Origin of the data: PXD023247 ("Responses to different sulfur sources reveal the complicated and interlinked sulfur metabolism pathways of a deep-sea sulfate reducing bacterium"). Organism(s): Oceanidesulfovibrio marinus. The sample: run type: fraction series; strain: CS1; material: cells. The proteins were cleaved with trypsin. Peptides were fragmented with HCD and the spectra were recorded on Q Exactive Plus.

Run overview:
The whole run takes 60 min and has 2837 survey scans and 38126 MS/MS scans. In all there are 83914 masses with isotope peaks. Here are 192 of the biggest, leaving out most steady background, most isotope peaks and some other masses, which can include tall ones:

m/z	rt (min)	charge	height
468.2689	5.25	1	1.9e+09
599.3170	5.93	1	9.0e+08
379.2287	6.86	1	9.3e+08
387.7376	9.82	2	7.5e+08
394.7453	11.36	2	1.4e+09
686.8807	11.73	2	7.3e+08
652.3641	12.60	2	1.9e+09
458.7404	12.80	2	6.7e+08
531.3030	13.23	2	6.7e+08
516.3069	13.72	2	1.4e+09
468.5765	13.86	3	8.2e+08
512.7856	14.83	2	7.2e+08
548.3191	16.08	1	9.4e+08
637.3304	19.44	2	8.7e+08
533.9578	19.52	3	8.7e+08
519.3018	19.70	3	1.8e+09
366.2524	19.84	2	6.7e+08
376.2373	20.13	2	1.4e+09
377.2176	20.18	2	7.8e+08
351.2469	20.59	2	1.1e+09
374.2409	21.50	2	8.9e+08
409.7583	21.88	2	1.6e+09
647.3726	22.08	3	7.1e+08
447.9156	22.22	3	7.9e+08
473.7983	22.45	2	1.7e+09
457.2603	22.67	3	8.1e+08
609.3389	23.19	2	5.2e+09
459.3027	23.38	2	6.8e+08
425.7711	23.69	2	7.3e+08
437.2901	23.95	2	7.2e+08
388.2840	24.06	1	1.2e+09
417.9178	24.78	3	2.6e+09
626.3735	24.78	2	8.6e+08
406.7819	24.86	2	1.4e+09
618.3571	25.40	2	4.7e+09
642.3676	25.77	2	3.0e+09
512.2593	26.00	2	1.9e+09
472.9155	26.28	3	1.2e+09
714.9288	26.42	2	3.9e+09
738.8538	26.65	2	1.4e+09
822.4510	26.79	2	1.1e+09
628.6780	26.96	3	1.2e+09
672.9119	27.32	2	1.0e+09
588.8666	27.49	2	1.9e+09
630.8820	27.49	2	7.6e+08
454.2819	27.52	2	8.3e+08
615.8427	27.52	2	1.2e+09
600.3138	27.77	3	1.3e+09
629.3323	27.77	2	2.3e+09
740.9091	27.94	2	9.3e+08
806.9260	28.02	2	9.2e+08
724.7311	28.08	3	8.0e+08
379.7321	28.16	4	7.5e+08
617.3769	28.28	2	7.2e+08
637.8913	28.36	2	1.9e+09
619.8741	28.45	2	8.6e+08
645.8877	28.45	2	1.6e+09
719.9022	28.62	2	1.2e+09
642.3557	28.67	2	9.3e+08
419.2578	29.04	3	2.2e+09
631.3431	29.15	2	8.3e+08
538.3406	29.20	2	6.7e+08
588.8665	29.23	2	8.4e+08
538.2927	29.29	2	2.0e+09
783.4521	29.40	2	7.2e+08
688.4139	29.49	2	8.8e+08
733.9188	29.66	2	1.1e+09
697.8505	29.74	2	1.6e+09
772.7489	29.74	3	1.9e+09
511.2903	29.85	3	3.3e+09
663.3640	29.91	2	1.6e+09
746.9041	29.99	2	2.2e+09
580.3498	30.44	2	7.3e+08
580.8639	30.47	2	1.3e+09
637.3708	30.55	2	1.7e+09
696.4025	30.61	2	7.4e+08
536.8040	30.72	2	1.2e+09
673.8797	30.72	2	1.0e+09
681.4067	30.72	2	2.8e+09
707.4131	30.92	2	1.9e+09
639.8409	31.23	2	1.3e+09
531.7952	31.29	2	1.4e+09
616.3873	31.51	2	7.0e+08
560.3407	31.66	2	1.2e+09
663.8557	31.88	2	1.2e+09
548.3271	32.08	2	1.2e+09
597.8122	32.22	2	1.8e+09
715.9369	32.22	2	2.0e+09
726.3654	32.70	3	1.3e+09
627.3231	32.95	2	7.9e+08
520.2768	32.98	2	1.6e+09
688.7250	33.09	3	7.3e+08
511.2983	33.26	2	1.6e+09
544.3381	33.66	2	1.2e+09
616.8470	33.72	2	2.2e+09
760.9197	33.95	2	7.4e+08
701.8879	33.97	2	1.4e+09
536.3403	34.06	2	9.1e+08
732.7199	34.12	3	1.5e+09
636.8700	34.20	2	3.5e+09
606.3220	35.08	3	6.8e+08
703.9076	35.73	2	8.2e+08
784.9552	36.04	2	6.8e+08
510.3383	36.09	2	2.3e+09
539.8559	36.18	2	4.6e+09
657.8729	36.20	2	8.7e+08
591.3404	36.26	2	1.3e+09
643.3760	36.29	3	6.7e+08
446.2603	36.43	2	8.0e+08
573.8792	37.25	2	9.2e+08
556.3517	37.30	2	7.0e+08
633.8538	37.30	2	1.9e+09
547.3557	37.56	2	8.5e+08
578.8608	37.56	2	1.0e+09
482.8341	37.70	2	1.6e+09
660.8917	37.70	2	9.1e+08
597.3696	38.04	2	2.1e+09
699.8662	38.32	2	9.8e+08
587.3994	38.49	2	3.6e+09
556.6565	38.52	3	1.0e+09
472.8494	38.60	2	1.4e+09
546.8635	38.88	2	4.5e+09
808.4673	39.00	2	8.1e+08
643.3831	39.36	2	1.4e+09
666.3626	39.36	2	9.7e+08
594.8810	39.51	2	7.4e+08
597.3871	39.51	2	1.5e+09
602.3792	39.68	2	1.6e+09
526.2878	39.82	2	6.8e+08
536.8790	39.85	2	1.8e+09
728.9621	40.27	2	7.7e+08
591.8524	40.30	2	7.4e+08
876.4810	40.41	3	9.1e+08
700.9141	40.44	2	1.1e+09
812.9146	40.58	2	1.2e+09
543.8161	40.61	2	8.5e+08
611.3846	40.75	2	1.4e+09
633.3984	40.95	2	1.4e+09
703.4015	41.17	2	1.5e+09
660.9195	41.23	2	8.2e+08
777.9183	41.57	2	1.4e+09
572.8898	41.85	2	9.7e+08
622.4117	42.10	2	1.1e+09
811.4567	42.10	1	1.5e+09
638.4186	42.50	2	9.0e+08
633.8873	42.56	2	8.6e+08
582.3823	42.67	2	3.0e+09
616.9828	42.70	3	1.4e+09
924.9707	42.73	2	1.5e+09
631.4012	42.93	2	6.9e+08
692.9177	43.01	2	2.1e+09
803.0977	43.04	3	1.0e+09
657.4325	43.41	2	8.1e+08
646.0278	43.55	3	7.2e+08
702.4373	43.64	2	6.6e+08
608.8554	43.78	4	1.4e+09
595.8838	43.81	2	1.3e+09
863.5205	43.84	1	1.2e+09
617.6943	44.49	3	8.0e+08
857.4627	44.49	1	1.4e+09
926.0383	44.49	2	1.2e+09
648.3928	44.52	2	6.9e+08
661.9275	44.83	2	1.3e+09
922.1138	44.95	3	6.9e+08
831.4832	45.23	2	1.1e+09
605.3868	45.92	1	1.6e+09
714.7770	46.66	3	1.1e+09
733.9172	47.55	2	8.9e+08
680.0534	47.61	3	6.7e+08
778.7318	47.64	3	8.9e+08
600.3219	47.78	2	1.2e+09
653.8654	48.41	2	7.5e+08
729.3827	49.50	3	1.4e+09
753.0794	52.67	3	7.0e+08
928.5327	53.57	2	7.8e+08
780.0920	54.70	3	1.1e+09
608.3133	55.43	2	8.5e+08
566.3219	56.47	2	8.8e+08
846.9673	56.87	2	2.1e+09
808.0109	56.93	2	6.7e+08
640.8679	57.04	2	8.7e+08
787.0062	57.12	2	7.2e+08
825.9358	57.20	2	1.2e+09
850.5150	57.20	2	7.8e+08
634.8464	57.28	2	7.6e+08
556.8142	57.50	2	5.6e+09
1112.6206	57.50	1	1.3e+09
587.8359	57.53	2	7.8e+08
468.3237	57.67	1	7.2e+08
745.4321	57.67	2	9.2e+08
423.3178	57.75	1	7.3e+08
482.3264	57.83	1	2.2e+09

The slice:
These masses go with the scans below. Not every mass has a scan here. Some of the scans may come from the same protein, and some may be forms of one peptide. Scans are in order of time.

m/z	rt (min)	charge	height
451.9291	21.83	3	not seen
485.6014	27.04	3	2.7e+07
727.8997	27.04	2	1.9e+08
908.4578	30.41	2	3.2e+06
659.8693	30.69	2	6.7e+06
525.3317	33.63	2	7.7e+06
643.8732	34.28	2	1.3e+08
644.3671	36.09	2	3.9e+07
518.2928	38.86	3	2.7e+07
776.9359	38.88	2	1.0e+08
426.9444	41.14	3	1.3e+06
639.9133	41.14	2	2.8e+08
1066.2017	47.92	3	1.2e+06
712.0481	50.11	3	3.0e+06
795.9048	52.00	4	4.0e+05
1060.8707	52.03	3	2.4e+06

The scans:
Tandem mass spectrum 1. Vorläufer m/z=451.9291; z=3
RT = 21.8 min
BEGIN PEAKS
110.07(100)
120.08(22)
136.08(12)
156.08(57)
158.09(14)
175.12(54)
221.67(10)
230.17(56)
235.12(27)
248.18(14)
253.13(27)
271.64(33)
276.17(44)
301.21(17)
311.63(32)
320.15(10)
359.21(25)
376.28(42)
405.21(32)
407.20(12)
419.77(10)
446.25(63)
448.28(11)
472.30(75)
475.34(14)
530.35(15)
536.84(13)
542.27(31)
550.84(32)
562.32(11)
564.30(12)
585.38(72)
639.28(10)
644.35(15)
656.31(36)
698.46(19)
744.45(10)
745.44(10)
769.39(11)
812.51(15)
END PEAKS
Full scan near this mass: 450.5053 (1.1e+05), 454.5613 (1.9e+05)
Sequence: (+229.16)-ELILNHETR
Conf.: confident, 99%
Protein: Glycosyltransferase family 4 protein (E8L03_15710, A0ABX6NKX4)
Peak assignments: imm H = 110.07; y1-NH3+ = 158.09; y1+ = 175.12; tag ion = 230.17; y4++ = 271.64; y2+ = 276.17; y5-NH3++ = 320.15; b1+ = 359.21; y3+ = 405.21; p-NH3+++ = 446.25; b2+ = 472.30; y4+ = 542.27; b3+ = 585.38; y5-NH3+ = 639.28; y5+ = 656.31; b4+ = 698.46; y6+ = 769.39; b5+ = 812.51

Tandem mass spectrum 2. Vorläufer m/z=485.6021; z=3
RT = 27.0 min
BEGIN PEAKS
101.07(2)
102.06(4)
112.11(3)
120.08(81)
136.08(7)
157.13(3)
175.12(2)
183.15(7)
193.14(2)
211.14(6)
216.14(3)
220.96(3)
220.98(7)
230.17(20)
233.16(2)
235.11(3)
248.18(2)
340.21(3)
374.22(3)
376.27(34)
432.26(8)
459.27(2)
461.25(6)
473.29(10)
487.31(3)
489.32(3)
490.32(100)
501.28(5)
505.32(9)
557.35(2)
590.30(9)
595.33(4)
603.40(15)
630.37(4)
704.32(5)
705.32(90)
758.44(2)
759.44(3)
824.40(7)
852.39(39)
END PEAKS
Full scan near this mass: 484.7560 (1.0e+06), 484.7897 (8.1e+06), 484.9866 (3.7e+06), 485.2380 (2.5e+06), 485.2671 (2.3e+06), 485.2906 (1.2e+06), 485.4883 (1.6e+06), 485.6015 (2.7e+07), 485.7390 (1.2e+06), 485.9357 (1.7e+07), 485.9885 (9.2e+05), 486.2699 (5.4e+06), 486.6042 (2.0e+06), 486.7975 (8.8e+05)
Sequence: (+229.16)-SGSEDFINK(+229.16)
Conf.: confident, 99%
Protein: Chaperone protein HtpG (htpG, A0ABX6NKX9)
Peak assignments: imm E = 102.06; imm F = 120.08; tag ion = 230.17; b2+ = 374.22; y1+ = 376.27; b3+ = 461.25; y2-NH3+ = 473.29; y2+ = 490.32; b4+ = 590.30; y3+ = 603.40; b5+ = 705.32; a6+ = 824.40; b6+ = 852.39

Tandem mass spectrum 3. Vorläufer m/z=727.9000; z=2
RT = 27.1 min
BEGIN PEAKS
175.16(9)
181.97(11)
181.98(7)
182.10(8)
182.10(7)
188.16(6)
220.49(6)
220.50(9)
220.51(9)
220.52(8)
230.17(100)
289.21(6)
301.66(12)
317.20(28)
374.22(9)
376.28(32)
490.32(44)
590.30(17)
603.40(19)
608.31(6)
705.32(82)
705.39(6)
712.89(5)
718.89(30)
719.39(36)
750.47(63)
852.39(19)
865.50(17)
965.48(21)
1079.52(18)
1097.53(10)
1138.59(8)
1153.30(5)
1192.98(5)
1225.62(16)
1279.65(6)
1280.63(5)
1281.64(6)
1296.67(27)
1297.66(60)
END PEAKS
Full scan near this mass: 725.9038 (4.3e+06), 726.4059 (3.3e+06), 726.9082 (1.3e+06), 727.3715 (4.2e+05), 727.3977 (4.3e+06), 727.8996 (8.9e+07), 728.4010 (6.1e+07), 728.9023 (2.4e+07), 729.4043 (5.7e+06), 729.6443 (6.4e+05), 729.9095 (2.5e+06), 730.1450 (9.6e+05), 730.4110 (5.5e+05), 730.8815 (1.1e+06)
Same neutral mass as scan 2, at another charge and at about the same time. The peaks in common include scan 2's b2+, b4+, b5+, b6+, y1+, y2+ and y3+.
Sequence: (+229.16)-SGSEDFINK(+229.16)
Conf.: confident, 99%
Protein: Chaperone protein HtpG (htpG, A0ABX6NKX9)
Peak assignments: tag ion = 230.17; a1+ = 289.21; b1+ = 317.20; b2+ = 374.22; y1+ = 376.28; y2+ = 490.32; b4+ = 590.30; y3+ = 603.40; b5+ = 705.32; p-H2O++ = 718.89; p-NH3++ = 719.39; y4+ = 750.47; b6+ = 852.39; y5+ = 865.50; b7+ = 965.48; b8+ = 1079.52; y8+ = 1138.59

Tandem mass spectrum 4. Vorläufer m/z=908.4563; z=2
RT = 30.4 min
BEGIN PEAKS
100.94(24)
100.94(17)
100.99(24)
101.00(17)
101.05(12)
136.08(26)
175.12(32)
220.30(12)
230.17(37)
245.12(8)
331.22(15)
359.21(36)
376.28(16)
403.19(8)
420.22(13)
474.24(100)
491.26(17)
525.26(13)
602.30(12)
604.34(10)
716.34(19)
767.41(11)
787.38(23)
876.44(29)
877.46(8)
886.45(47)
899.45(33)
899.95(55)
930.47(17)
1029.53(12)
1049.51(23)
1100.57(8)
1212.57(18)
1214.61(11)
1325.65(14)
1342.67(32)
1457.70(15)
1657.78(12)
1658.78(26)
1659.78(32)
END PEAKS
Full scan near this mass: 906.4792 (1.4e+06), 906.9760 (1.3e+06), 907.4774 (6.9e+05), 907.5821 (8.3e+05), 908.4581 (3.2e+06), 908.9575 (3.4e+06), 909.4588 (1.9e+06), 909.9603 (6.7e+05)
Sequence: (+229.16)-EN(+0.98)QNAVYYIAGTSR
Conf.: confident, 99%
Protein: Chaperone protein HtpG (htpG, A0ABX6NKX9)
Peak assignments: imm Y = 136.08; y1+ = 175.12; tag ion = 230.17; y2-NH3+ = 245.12; a1+ = 331.22; b1+ = 359.21; y4-NH3+ = 403.19; y4+ = 420.22; b2+ = 474.24; y5+ = 491.26; b3+ = 602.30; y6+ = 604.34; b4+ = 716.34; y7+ = 767.41; b5+ = 787.38; b6+ = 886.45; p-H2O++ = 899.45; p-NH3++ = 899.95; y8+ = 930.47; y9+ = 1029.53; b7+ = 1049.51; y10+ = 1100.57; b8+ = 1212.57; y11+ = 1214.61; b9+ = 1325.65; y12+ = 1342.67; y13+ = 1457.70

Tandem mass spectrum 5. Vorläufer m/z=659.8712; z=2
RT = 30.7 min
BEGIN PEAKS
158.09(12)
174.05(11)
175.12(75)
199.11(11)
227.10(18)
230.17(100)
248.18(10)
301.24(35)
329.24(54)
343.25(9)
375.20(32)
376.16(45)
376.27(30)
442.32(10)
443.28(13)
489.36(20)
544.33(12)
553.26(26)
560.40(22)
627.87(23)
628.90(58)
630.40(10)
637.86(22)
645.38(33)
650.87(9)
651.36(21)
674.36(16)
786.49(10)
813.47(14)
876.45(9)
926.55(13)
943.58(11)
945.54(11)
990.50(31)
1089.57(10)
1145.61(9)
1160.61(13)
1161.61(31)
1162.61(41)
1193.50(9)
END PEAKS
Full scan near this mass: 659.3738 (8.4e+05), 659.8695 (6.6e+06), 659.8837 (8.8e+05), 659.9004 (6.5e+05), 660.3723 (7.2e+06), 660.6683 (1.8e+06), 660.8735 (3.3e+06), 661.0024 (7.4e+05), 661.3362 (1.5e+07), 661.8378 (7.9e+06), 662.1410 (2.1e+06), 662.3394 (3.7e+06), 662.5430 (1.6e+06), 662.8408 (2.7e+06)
Sequence: (+229.16)-VNTTPALW(+31.99)R
Conf.: fairly confident, 90%
Protein: Chaperone protein HtpG (htpG, A0ABX6NKX9)
Peak assignments: y1-NH3+ = 158.09; y1+ = 175.12; internal TP = 199.11; tag ion = 230.17; a1+ = 301.24; b1+ = 329.24; y2-NH3+ = 376.16; b2+ = 443.28; b3+ = 544.33; b4+ = 645.38; p-H2O++ = 650.87; p-NH3++ = 651.36; y5+ = 674.36; b6+ = 813.47; y7+ = 876.45; b7+ = 926.55; y8+ = 990.50

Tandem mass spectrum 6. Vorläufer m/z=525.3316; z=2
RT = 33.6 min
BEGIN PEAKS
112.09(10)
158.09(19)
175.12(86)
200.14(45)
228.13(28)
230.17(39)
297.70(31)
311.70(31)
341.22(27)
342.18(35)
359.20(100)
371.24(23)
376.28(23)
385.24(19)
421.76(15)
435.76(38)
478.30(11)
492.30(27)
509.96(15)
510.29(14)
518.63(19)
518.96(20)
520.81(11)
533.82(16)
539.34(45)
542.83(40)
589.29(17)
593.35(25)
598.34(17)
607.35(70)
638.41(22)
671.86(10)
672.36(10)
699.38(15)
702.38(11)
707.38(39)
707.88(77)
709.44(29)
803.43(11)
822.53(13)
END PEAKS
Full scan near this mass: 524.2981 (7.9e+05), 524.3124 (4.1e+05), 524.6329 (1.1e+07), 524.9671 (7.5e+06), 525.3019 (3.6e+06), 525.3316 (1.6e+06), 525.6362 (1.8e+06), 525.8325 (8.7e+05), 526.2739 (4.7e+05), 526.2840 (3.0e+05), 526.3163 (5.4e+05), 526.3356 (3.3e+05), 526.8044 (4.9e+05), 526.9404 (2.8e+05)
Sequence: NLLAVYK(+229.16)
Conf.: confident, 99%
Protein: Chaperone protein HtpG (htpG, A0ABX6NKX9)
Peak assignments: a2+ = 200.14; b2+ = 228.13; tag ion = 230.17; b3+ = 341.22; y1+ = 376.28; y2+ = 539.34; y3+ = 638.41; y4+ = 709.44; y5+ = 822.53

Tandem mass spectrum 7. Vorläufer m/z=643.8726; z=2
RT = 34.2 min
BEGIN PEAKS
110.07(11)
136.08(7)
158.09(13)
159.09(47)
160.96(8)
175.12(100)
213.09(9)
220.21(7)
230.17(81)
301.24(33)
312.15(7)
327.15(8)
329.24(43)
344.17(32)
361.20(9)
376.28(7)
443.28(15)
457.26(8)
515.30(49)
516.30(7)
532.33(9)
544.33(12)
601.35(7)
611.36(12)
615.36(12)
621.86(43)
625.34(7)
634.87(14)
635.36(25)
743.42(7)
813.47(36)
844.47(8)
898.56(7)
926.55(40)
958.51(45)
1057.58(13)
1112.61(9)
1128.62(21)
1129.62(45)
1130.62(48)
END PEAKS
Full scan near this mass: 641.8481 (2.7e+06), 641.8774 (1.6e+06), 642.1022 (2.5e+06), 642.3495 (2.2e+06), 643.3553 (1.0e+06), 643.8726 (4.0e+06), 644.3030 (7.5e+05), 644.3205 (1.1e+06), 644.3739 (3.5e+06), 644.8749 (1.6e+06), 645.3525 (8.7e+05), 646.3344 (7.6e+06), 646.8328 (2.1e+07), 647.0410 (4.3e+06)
Relative to scan 5, this peptide measures about 32.00 Da lighter. Shared peaks include that scan's b1+, b2+, b3+, b6+, b7+ and y1+. Shifted by that mass: that scan's y7+ to 844.47, y8+ to 958.51.
Sequence: (+229.16)-VNTTPALWR
Conf.: confident, 99%
Protein: Chaperone protein HtpG (htpG, A0ABX6NKX9)
Peak assignments: y1-NH3+ = 158.09; imm W = 159.09; y1+ = 175.12; tag ion = 230.17; a1+ = 301.24; b1+ = 329.24; y2-NH3+ = 344.17; y2+ = 361.20; b2+ = 443.28; y3-NH3+ = 457.26; b3+ = 544.33; y5-NH3+ = 625.34; p-H2O++ = 634.87; p-NH3++ = 635.36; y6+ = 743.42; b6+ = 813.47; y7+ = 844.47; a7+ = 898.56; b7+ = 926.55; y8+ = 958.51

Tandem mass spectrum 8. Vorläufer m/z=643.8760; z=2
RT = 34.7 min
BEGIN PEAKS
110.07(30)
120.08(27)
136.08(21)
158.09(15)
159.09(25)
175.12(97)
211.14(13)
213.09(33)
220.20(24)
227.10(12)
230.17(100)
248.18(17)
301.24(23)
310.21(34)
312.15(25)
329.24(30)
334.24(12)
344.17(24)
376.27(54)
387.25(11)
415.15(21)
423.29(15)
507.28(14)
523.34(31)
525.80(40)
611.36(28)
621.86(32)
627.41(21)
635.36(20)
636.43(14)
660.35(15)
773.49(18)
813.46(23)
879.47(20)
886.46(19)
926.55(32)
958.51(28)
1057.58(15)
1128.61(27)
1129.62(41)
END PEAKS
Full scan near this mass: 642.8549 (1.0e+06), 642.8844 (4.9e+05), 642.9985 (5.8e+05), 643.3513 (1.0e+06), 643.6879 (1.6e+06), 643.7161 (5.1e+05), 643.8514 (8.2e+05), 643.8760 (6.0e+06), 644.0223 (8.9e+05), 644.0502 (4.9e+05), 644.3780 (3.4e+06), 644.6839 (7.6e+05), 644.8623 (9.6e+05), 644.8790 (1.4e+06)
Same precursor as scan 7. The peaks in common include scan 7's b1+, b6+, b7+, y1+ and y8+.
Sequence: (+229.16)-VNTTPALWR
Conf.: confident, 99%
Protein: Chaperone protein HtpG (htpG, A0ABX6NKX9)
Peak assignments: y1-NH3+ = 158.09; imm W = 159.09; y1+ = 175.12; tag ion = 230.17; a1+ = 301.24; b1+ = 329.24; y2-NH3+ = 344.17; p-NH3++ = 635.36; b6+ = 813.46; b7+ = 926.55; y8+ = 958.51

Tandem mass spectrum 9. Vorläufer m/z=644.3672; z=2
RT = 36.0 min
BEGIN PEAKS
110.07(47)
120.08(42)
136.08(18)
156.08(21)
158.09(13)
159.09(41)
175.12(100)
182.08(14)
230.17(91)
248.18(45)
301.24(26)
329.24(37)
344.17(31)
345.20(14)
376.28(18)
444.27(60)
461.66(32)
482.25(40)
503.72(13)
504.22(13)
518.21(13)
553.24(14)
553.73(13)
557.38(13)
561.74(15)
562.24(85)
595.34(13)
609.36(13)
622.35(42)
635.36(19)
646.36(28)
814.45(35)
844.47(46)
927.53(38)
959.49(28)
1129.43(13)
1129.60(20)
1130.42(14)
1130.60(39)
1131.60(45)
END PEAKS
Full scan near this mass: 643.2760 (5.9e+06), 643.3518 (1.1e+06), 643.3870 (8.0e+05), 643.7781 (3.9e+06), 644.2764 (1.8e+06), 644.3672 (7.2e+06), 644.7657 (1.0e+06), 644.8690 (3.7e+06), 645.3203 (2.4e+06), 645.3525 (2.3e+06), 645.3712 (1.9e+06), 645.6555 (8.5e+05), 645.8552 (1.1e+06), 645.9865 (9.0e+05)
Relative to scan 8, the neutral mass is about 0.98 Da heavier. The peaks in common include that scan's b1+ and y1+. Shifted by that mass: scan 8's b6+ to 814.45, b7+ to 927.53, y8+ to 959.49.
Sequence: (+229.16)-VN(+0.98)TTPALWR
Conf.: confident, 99%
Protein: Chaperone protein HtpG (htpG, A0ABX6NKX9)
Peak assignments: y1-NH3+ = 158.09; imm W = 159.09; y1+ = 175.12; tag ion = 230.17; a1+ = 301.24; b1+ = 329.24; y2-NH3+ = 344.17; b2+ = 444.27; p-H2O++ = 635.36; b4+ = 646.36; b6+ = 814.45; y7+ = 844.47; b7+ = 927.53; y8+ = 959.49

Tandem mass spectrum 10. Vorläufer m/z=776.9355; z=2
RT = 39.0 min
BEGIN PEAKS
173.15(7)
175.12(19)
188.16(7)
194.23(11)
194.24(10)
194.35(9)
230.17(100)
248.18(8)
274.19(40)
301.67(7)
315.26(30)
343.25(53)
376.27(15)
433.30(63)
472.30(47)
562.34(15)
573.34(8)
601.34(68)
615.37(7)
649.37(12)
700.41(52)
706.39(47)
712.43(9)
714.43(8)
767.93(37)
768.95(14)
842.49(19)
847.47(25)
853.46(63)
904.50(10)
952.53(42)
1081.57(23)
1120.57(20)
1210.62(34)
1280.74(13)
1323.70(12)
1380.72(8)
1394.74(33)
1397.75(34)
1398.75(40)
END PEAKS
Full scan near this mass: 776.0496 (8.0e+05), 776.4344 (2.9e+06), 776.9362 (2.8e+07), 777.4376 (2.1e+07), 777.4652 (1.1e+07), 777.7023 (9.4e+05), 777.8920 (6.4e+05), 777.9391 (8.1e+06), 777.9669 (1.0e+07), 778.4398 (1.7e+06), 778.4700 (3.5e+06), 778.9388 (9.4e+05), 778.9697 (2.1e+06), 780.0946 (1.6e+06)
Sequence: (+229.16)-IEEVFGSEGK(+229.16)
Conf.: confident, 99%
Protein: Uncharacterized protein (DQK91_11545, A0A6P1ZFL5)
Peak assignments: tag ion = 230.17; a1+ = 315.26; b1+ = 343.25; y1+ = 376.27; y2+ = 433.30; b2+ = 472.30; y3+ = 562.34; a3+ = 573.34; b3+ = 601.34; y4+ = 649.37; b4+ = 700.41; y5+ = 706.39; p-H2O++ = 767.93; b5+ = 847.47; y6+ = 853.46; b6+ = 904.50; y7+ = 952.53; y8+ = 1081.57; b8+ = 1120.57; y9+ = 1210.62

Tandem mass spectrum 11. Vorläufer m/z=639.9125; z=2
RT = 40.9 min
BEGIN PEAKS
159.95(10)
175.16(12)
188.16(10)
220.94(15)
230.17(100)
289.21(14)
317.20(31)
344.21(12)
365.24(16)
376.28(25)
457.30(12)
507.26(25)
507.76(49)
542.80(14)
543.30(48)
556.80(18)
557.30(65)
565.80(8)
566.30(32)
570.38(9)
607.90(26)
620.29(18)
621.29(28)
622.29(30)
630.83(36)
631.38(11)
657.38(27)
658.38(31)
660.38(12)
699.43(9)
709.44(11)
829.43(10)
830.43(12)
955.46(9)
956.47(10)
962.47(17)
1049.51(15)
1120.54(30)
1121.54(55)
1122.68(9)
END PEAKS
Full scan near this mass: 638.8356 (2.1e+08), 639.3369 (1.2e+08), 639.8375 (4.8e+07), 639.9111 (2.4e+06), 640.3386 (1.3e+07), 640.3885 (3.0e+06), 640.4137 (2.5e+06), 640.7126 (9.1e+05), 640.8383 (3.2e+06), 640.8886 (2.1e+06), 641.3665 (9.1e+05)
Relative to scan 6, the neutral mass is about 229.16 Da heavier. The peaks in common include that scan's y1+ and y4+. Moved by the same mass: that scan's b2+ to 457.30, b3+ to 570.38.
Sequence: (+229.16)-NLLAVYK(+229.16)
Conf.: fairly confident, 90%
Protein: Chaperone protein HtpG (htpG, A0ABX6NKX9)
Peak assignments: tag ion = 230.17; b1+ = 344.21; y1+ = 376.28; b2+ = 457.30; b3+ = 570.38; y4+ = 709.44

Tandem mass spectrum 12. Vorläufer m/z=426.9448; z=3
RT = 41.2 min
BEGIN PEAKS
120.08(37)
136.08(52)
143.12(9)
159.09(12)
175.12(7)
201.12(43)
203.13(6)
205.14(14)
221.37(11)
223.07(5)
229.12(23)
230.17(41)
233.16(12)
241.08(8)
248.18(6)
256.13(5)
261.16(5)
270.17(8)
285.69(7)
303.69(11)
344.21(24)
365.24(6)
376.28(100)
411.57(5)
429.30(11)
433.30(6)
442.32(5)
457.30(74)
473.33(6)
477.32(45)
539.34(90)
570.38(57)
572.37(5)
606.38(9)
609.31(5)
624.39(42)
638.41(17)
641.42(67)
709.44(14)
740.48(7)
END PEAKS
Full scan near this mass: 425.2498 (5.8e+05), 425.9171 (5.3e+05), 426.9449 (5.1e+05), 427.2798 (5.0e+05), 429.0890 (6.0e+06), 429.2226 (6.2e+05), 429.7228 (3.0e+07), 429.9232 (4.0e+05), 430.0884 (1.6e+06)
The same neutral mass as scan 11, in a different charge state and at about the same time. The peaks in common include that scan's b1+, b2+, b3+, y1+ and y4+.
Sequence: (+229.16)-NLLAVYK(+229.16)
Conf.: confident, 99%
Protein: Chaperone protein HtpG (htpG, A0ABX6NKX9)
Peak assignments: imm Y = 136.08; tag ion = 230.17; y2++ = 270.17; b1+ = 344.21; y1+ = 376.28; a2+ = 429.30; b2+ = 457.30; y2+ = 539.34; b3+ = 570.38; b4-NH3+ = 624.39; y3+ = 638.41; b4+ = 641.42; y4+ = 709.44; b5+ = 740.48

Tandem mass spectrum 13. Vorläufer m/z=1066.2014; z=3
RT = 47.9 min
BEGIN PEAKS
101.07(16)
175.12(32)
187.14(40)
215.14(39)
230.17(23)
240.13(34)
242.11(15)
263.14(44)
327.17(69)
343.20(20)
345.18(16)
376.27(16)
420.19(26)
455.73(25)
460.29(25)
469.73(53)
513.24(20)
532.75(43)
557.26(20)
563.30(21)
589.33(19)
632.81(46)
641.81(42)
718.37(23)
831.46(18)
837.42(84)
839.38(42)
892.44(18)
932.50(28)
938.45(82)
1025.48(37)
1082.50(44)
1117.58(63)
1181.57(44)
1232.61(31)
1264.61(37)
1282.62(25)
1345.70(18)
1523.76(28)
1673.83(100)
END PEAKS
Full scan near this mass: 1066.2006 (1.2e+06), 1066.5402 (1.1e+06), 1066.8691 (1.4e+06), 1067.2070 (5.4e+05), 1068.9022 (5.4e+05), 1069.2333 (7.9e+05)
Sequence: (+229.16)-FADM(+15.99)EVSGVTIQPGSSLDGQTLEETALR
Conf.: confident, 99%
Protein: Potassium transporter KefB (E8L03_20245, A0ABX6NKB2)
Peak assignments: imm Q = 101.07; y1+ = 175.12; internal TI-CO = 187.14; internal TI = 215.14; tag ion = 230.17; internal PGS = 242.11; internal TIQ = 343.20; internal SGVT = 345.18; y4+ = 460.29; internal PGSSLD = 557.26; b3+ = 563.30; y5+ = 589.33; y6+ = 718.37; y7+ = 831.46; y16++ = 837.42; b5+ = 839.38; y17-H2O++ = 892.44; y8+ = 932.50; b6+ = 938.45; b7+ = 1025.48; b8+ = 1082.50; y10+ = 1117.58; b9+ = 1181.57; y11+ = 1232.61; b10-H2O+ = 1264.61; b10+ = 1282.62; y12+ = 1345.70; b12+ = 1523.76; y16+ = 1673.83

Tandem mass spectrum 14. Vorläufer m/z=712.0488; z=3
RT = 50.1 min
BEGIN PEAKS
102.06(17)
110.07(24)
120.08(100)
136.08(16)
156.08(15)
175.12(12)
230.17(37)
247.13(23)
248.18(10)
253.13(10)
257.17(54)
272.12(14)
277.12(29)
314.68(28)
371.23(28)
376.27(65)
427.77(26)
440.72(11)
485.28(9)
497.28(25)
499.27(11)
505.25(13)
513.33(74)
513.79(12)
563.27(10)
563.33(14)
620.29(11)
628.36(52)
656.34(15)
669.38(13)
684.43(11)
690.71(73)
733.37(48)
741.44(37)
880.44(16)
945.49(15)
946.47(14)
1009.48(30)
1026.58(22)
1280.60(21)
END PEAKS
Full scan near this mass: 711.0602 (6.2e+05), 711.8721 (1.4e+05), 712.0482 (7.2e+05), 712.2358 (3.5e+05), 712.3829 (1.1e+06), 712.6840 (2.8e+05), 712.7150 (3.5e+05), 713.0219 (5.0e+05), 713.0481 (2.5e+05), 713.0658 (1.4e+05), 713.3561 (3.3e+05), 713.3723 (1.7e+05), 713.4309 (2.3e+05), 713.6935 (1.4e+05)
Sequence: (+229.16)-AM(+15.99)DGIFEVGDILDHK(+229.16)
Conf.: confident, 99%
Protein: Uncharacterized protein (DQK91_11545, A0A6P1ZFL5)
Peak assignments: imm E = 102.06; imm H = 110.07; imm F = 120.08; tag ion = 230.17; y2++ = 257.17; internal VGD = 272.12; internal FE = 277.12; y3++ = 314.68; y4++ = 371.23; y1+ = 376.27; y5++ = 427.77; y6++ = 485.28; b3-CH4SO+ = 499.27; y2+ = 513.33; y7++ = 513.79; b3+ = 563.27; y8++ = 563.33; b4+ = 620.29; y3+ = 628.36; b5-CH4SO+ = 669.38; p-CH4SO+++ = 690.71; b5+ = 733.37; y4+ = 741.44; b6+ = 880.44; b7-CH4SO+ = 945.49; b7+ = 1009.48; y7+ = 1026.58; b10+ = 1280.60

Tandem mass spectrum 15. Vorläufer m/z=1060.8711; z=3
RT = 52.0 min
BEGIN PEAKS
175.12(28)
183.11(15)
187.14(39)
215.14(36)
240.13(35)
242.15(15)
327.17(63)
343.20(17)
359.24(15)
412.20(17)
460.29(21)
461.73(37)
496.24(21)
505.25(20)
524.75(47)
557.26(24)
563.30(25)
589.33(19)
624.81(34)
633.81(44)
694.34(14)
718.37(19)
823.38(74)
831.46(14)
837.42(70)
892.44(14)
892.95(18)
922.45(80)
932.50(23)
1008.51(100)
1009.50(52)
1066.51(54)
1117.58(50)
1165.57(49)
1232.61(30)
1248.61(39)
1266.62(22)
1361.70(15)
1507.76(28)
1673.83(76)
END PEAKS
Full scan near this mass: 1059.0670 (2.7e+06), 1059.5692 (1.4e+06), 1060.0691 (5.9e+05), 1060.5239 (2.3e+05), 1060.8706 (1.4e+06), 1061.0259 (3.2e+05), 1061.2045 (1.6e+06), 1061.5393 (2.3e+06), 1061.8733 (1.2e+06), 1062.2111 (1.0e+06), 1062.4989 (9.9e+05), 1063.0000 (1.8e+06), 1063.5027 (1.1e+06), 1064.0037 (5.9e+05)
Compared with scan 13, the neutral mass is about 15.99 Da lighter. The peaks in common include that scan's y5+, y6+, y7+, y8+, y10+, y11+, y16+ and y16++. Shifted by that mass: scan 13's b5+ to 823.38, b6+ to 922.45, b8+ to 1066.51, b9+ to 1165.57, b10+ to 1266.62.
Sequence: (+229.16)-FADMEVSGVTIQPGSSLDGQTLEETALR
Conf.: confident, 99%
Protein: Potassium transporter KefB (E8L03_20245, A0ABX6NKB2)
Peak assignments: y1+ = 175.12; internal TI-CO = 187.14; internal TI = 215.14; internal IQ = 242.15; internal TIQ = 343.20; y3+ = 359.24; y4+ = 460.29; internal PGSSLD = 557.26; b3+ = 563.30; y5+ = 589.33; b4+ = 694.34; y6+ = 718.37; b5+ = 823.38; y7+ = 831.46; y16++ = 837.42; y17-H2O++ = 892.44; y17-H2O++ iso1 = 892.95; b6+ = 922.45; y8+ = 932.50; y19++ = 1008.51; b8+ = 1066.51; y10+ = 1117.58; b9+ = 1165.57; y11+ = 1232.61; b10-H2O+ = 1248.61; b10+ = 1266.62; b11-H2O+ = 1361.70; b12+ = 1507.76; y16+ = 1673.83

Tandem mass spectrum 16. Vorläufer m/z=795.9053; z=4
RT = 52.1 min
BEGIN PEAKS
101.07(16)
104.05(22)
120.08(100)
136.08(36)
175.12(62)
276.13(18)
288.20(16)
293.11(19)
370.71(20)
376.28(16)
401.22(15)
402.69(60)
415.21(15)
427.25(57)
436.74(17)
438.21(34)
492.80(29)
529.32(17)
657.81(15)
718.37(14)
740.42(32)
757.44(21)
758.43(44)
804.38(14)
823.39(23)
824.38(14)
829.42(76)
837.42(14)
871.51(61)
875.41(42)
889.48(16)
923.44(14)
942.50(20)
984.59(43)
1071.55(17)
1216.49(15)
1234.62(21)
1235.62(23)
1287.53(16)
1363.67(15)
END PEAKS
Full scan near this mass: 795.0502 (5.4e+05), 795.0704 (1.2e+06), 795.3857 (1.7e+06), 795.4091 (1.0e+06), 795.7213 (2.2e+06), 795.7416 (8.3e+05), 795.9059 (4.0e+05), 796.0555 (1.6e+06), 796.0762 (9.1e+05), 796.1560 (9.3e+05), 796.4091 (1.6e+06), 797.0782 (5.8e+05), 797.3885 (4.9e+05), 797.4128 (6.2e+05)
Same neutral mass as scan 15, in a different charge state and at about the same time. Recurring here: scan 15's b5+, y1+, y6+ and y16++.
Sequence: (+229.16)-FADMEVSGVTIQPGSSLDGQTLEETALR
Conf.: tentative, 60%
Protein: Potassium transporter KefB (E8L03_20245, A0ABX6NKB2), if the peptide is right
Peak assignments: imm Q = 101.07; imm M = 104.05; imm F = 120.08; y1+ = 175.12; y2+ = 288.20; y6+ = 718.37; b5+ = 823.39; y16++ = 837.42; y24-NH3++ = 1235.62
Likely co-fragmented peptide: (+229.16)-SPQDM(+15.99)AFQYELPEWLER, 3+, precursor 795.39. Ions: b5+ = 804.38; y6+ = 829.42; b6+ = 875.41; y7+ = 942.50; y8+ = 1071.55; y9+ = 1234.62

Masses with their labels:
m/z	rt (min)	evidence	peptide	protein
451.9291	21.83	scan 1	(+229.16)-ELILNHETR	Glycosyltransferase family 4 protein (A0ABX6NKX4)
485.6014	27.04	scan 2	(+229.16)-SGSEDFINK(+229.16)	htpG
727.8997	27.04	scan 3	(+229.16)-SGSEDFINK(+229.16)	htpG
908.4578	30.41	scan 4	(+229.16)-EN(+0.98)QNAVYYIAGTSR	htpG
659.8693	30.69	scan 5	(+229.16)-VNTTPALW(+31.99)R	htpG
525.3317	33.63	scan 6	NLLAVYK(+229.16)	htpG
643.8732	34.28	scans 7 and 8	(+229.16)-VNTTPALWR	htpG
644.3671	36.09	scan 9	(+229.16)-VN(+0.98)TTPALWR	htpG
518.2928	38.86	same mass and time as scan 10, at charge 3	(+229.16)-IEEVFGSEGK(+229.16)	Uncharacterized protein (A0A6P1ZFL5)
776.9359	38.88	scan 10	(+229.16)-IEEVFGSEGK(+229.16)	Uncharacterized protein (A0A6P1ZFL5)
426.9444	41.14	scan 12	(+229.16)-NLLAVYK(+229.16)	htpG
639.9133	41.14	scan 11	(+229.16)-NLLAVYK(+229.16)	htpG
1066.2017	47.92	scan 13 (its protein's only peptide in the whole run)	(+229.16)-FADM(+15.99)EVSGVTIQPGSSLDGQTLEETALR	Potassium transporter KefB (A0ABX6NKB2) (rests on one peptide)
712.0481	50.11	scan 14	(+229.16)-AM(+15.99)DGIFEVGDILDHK(+229.16)	Uncharacterized protein (A0A6P1ZFL5)
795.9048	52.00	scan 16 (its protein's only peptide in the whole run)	(+229.16)-FADMEVSGVTIQPGSSLDGQTLEETALR (uncertain)	Potassium transporter KefB (A0ABX6NKB2), if the peptide is right (rests on one peptide)
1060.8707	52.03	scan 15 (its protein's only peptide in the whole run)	(+229.16)-FADMEVSGVTIQPGSSLDGQTLEETALR	Potassium transporter KefB (A0ABX6NKB2) (rests on one peptide)

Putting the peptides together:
- Scans 2, 3, 4, 5, 6, 7, 8, 9, 11 and 12: 4 peptides of Chaperone protein HtpG (htpG, A0ABX6NKX9). These scans cover residues 102-110, 228-236, 425-438 and 587-593 of its 646 residues.
- Scans 10 and 14: 2 peptides of Uncharacterized protein (DQK91_11545, A0A6P1ZFL5). These scans cover residues 65-79 and 86-95 of its 113 residues.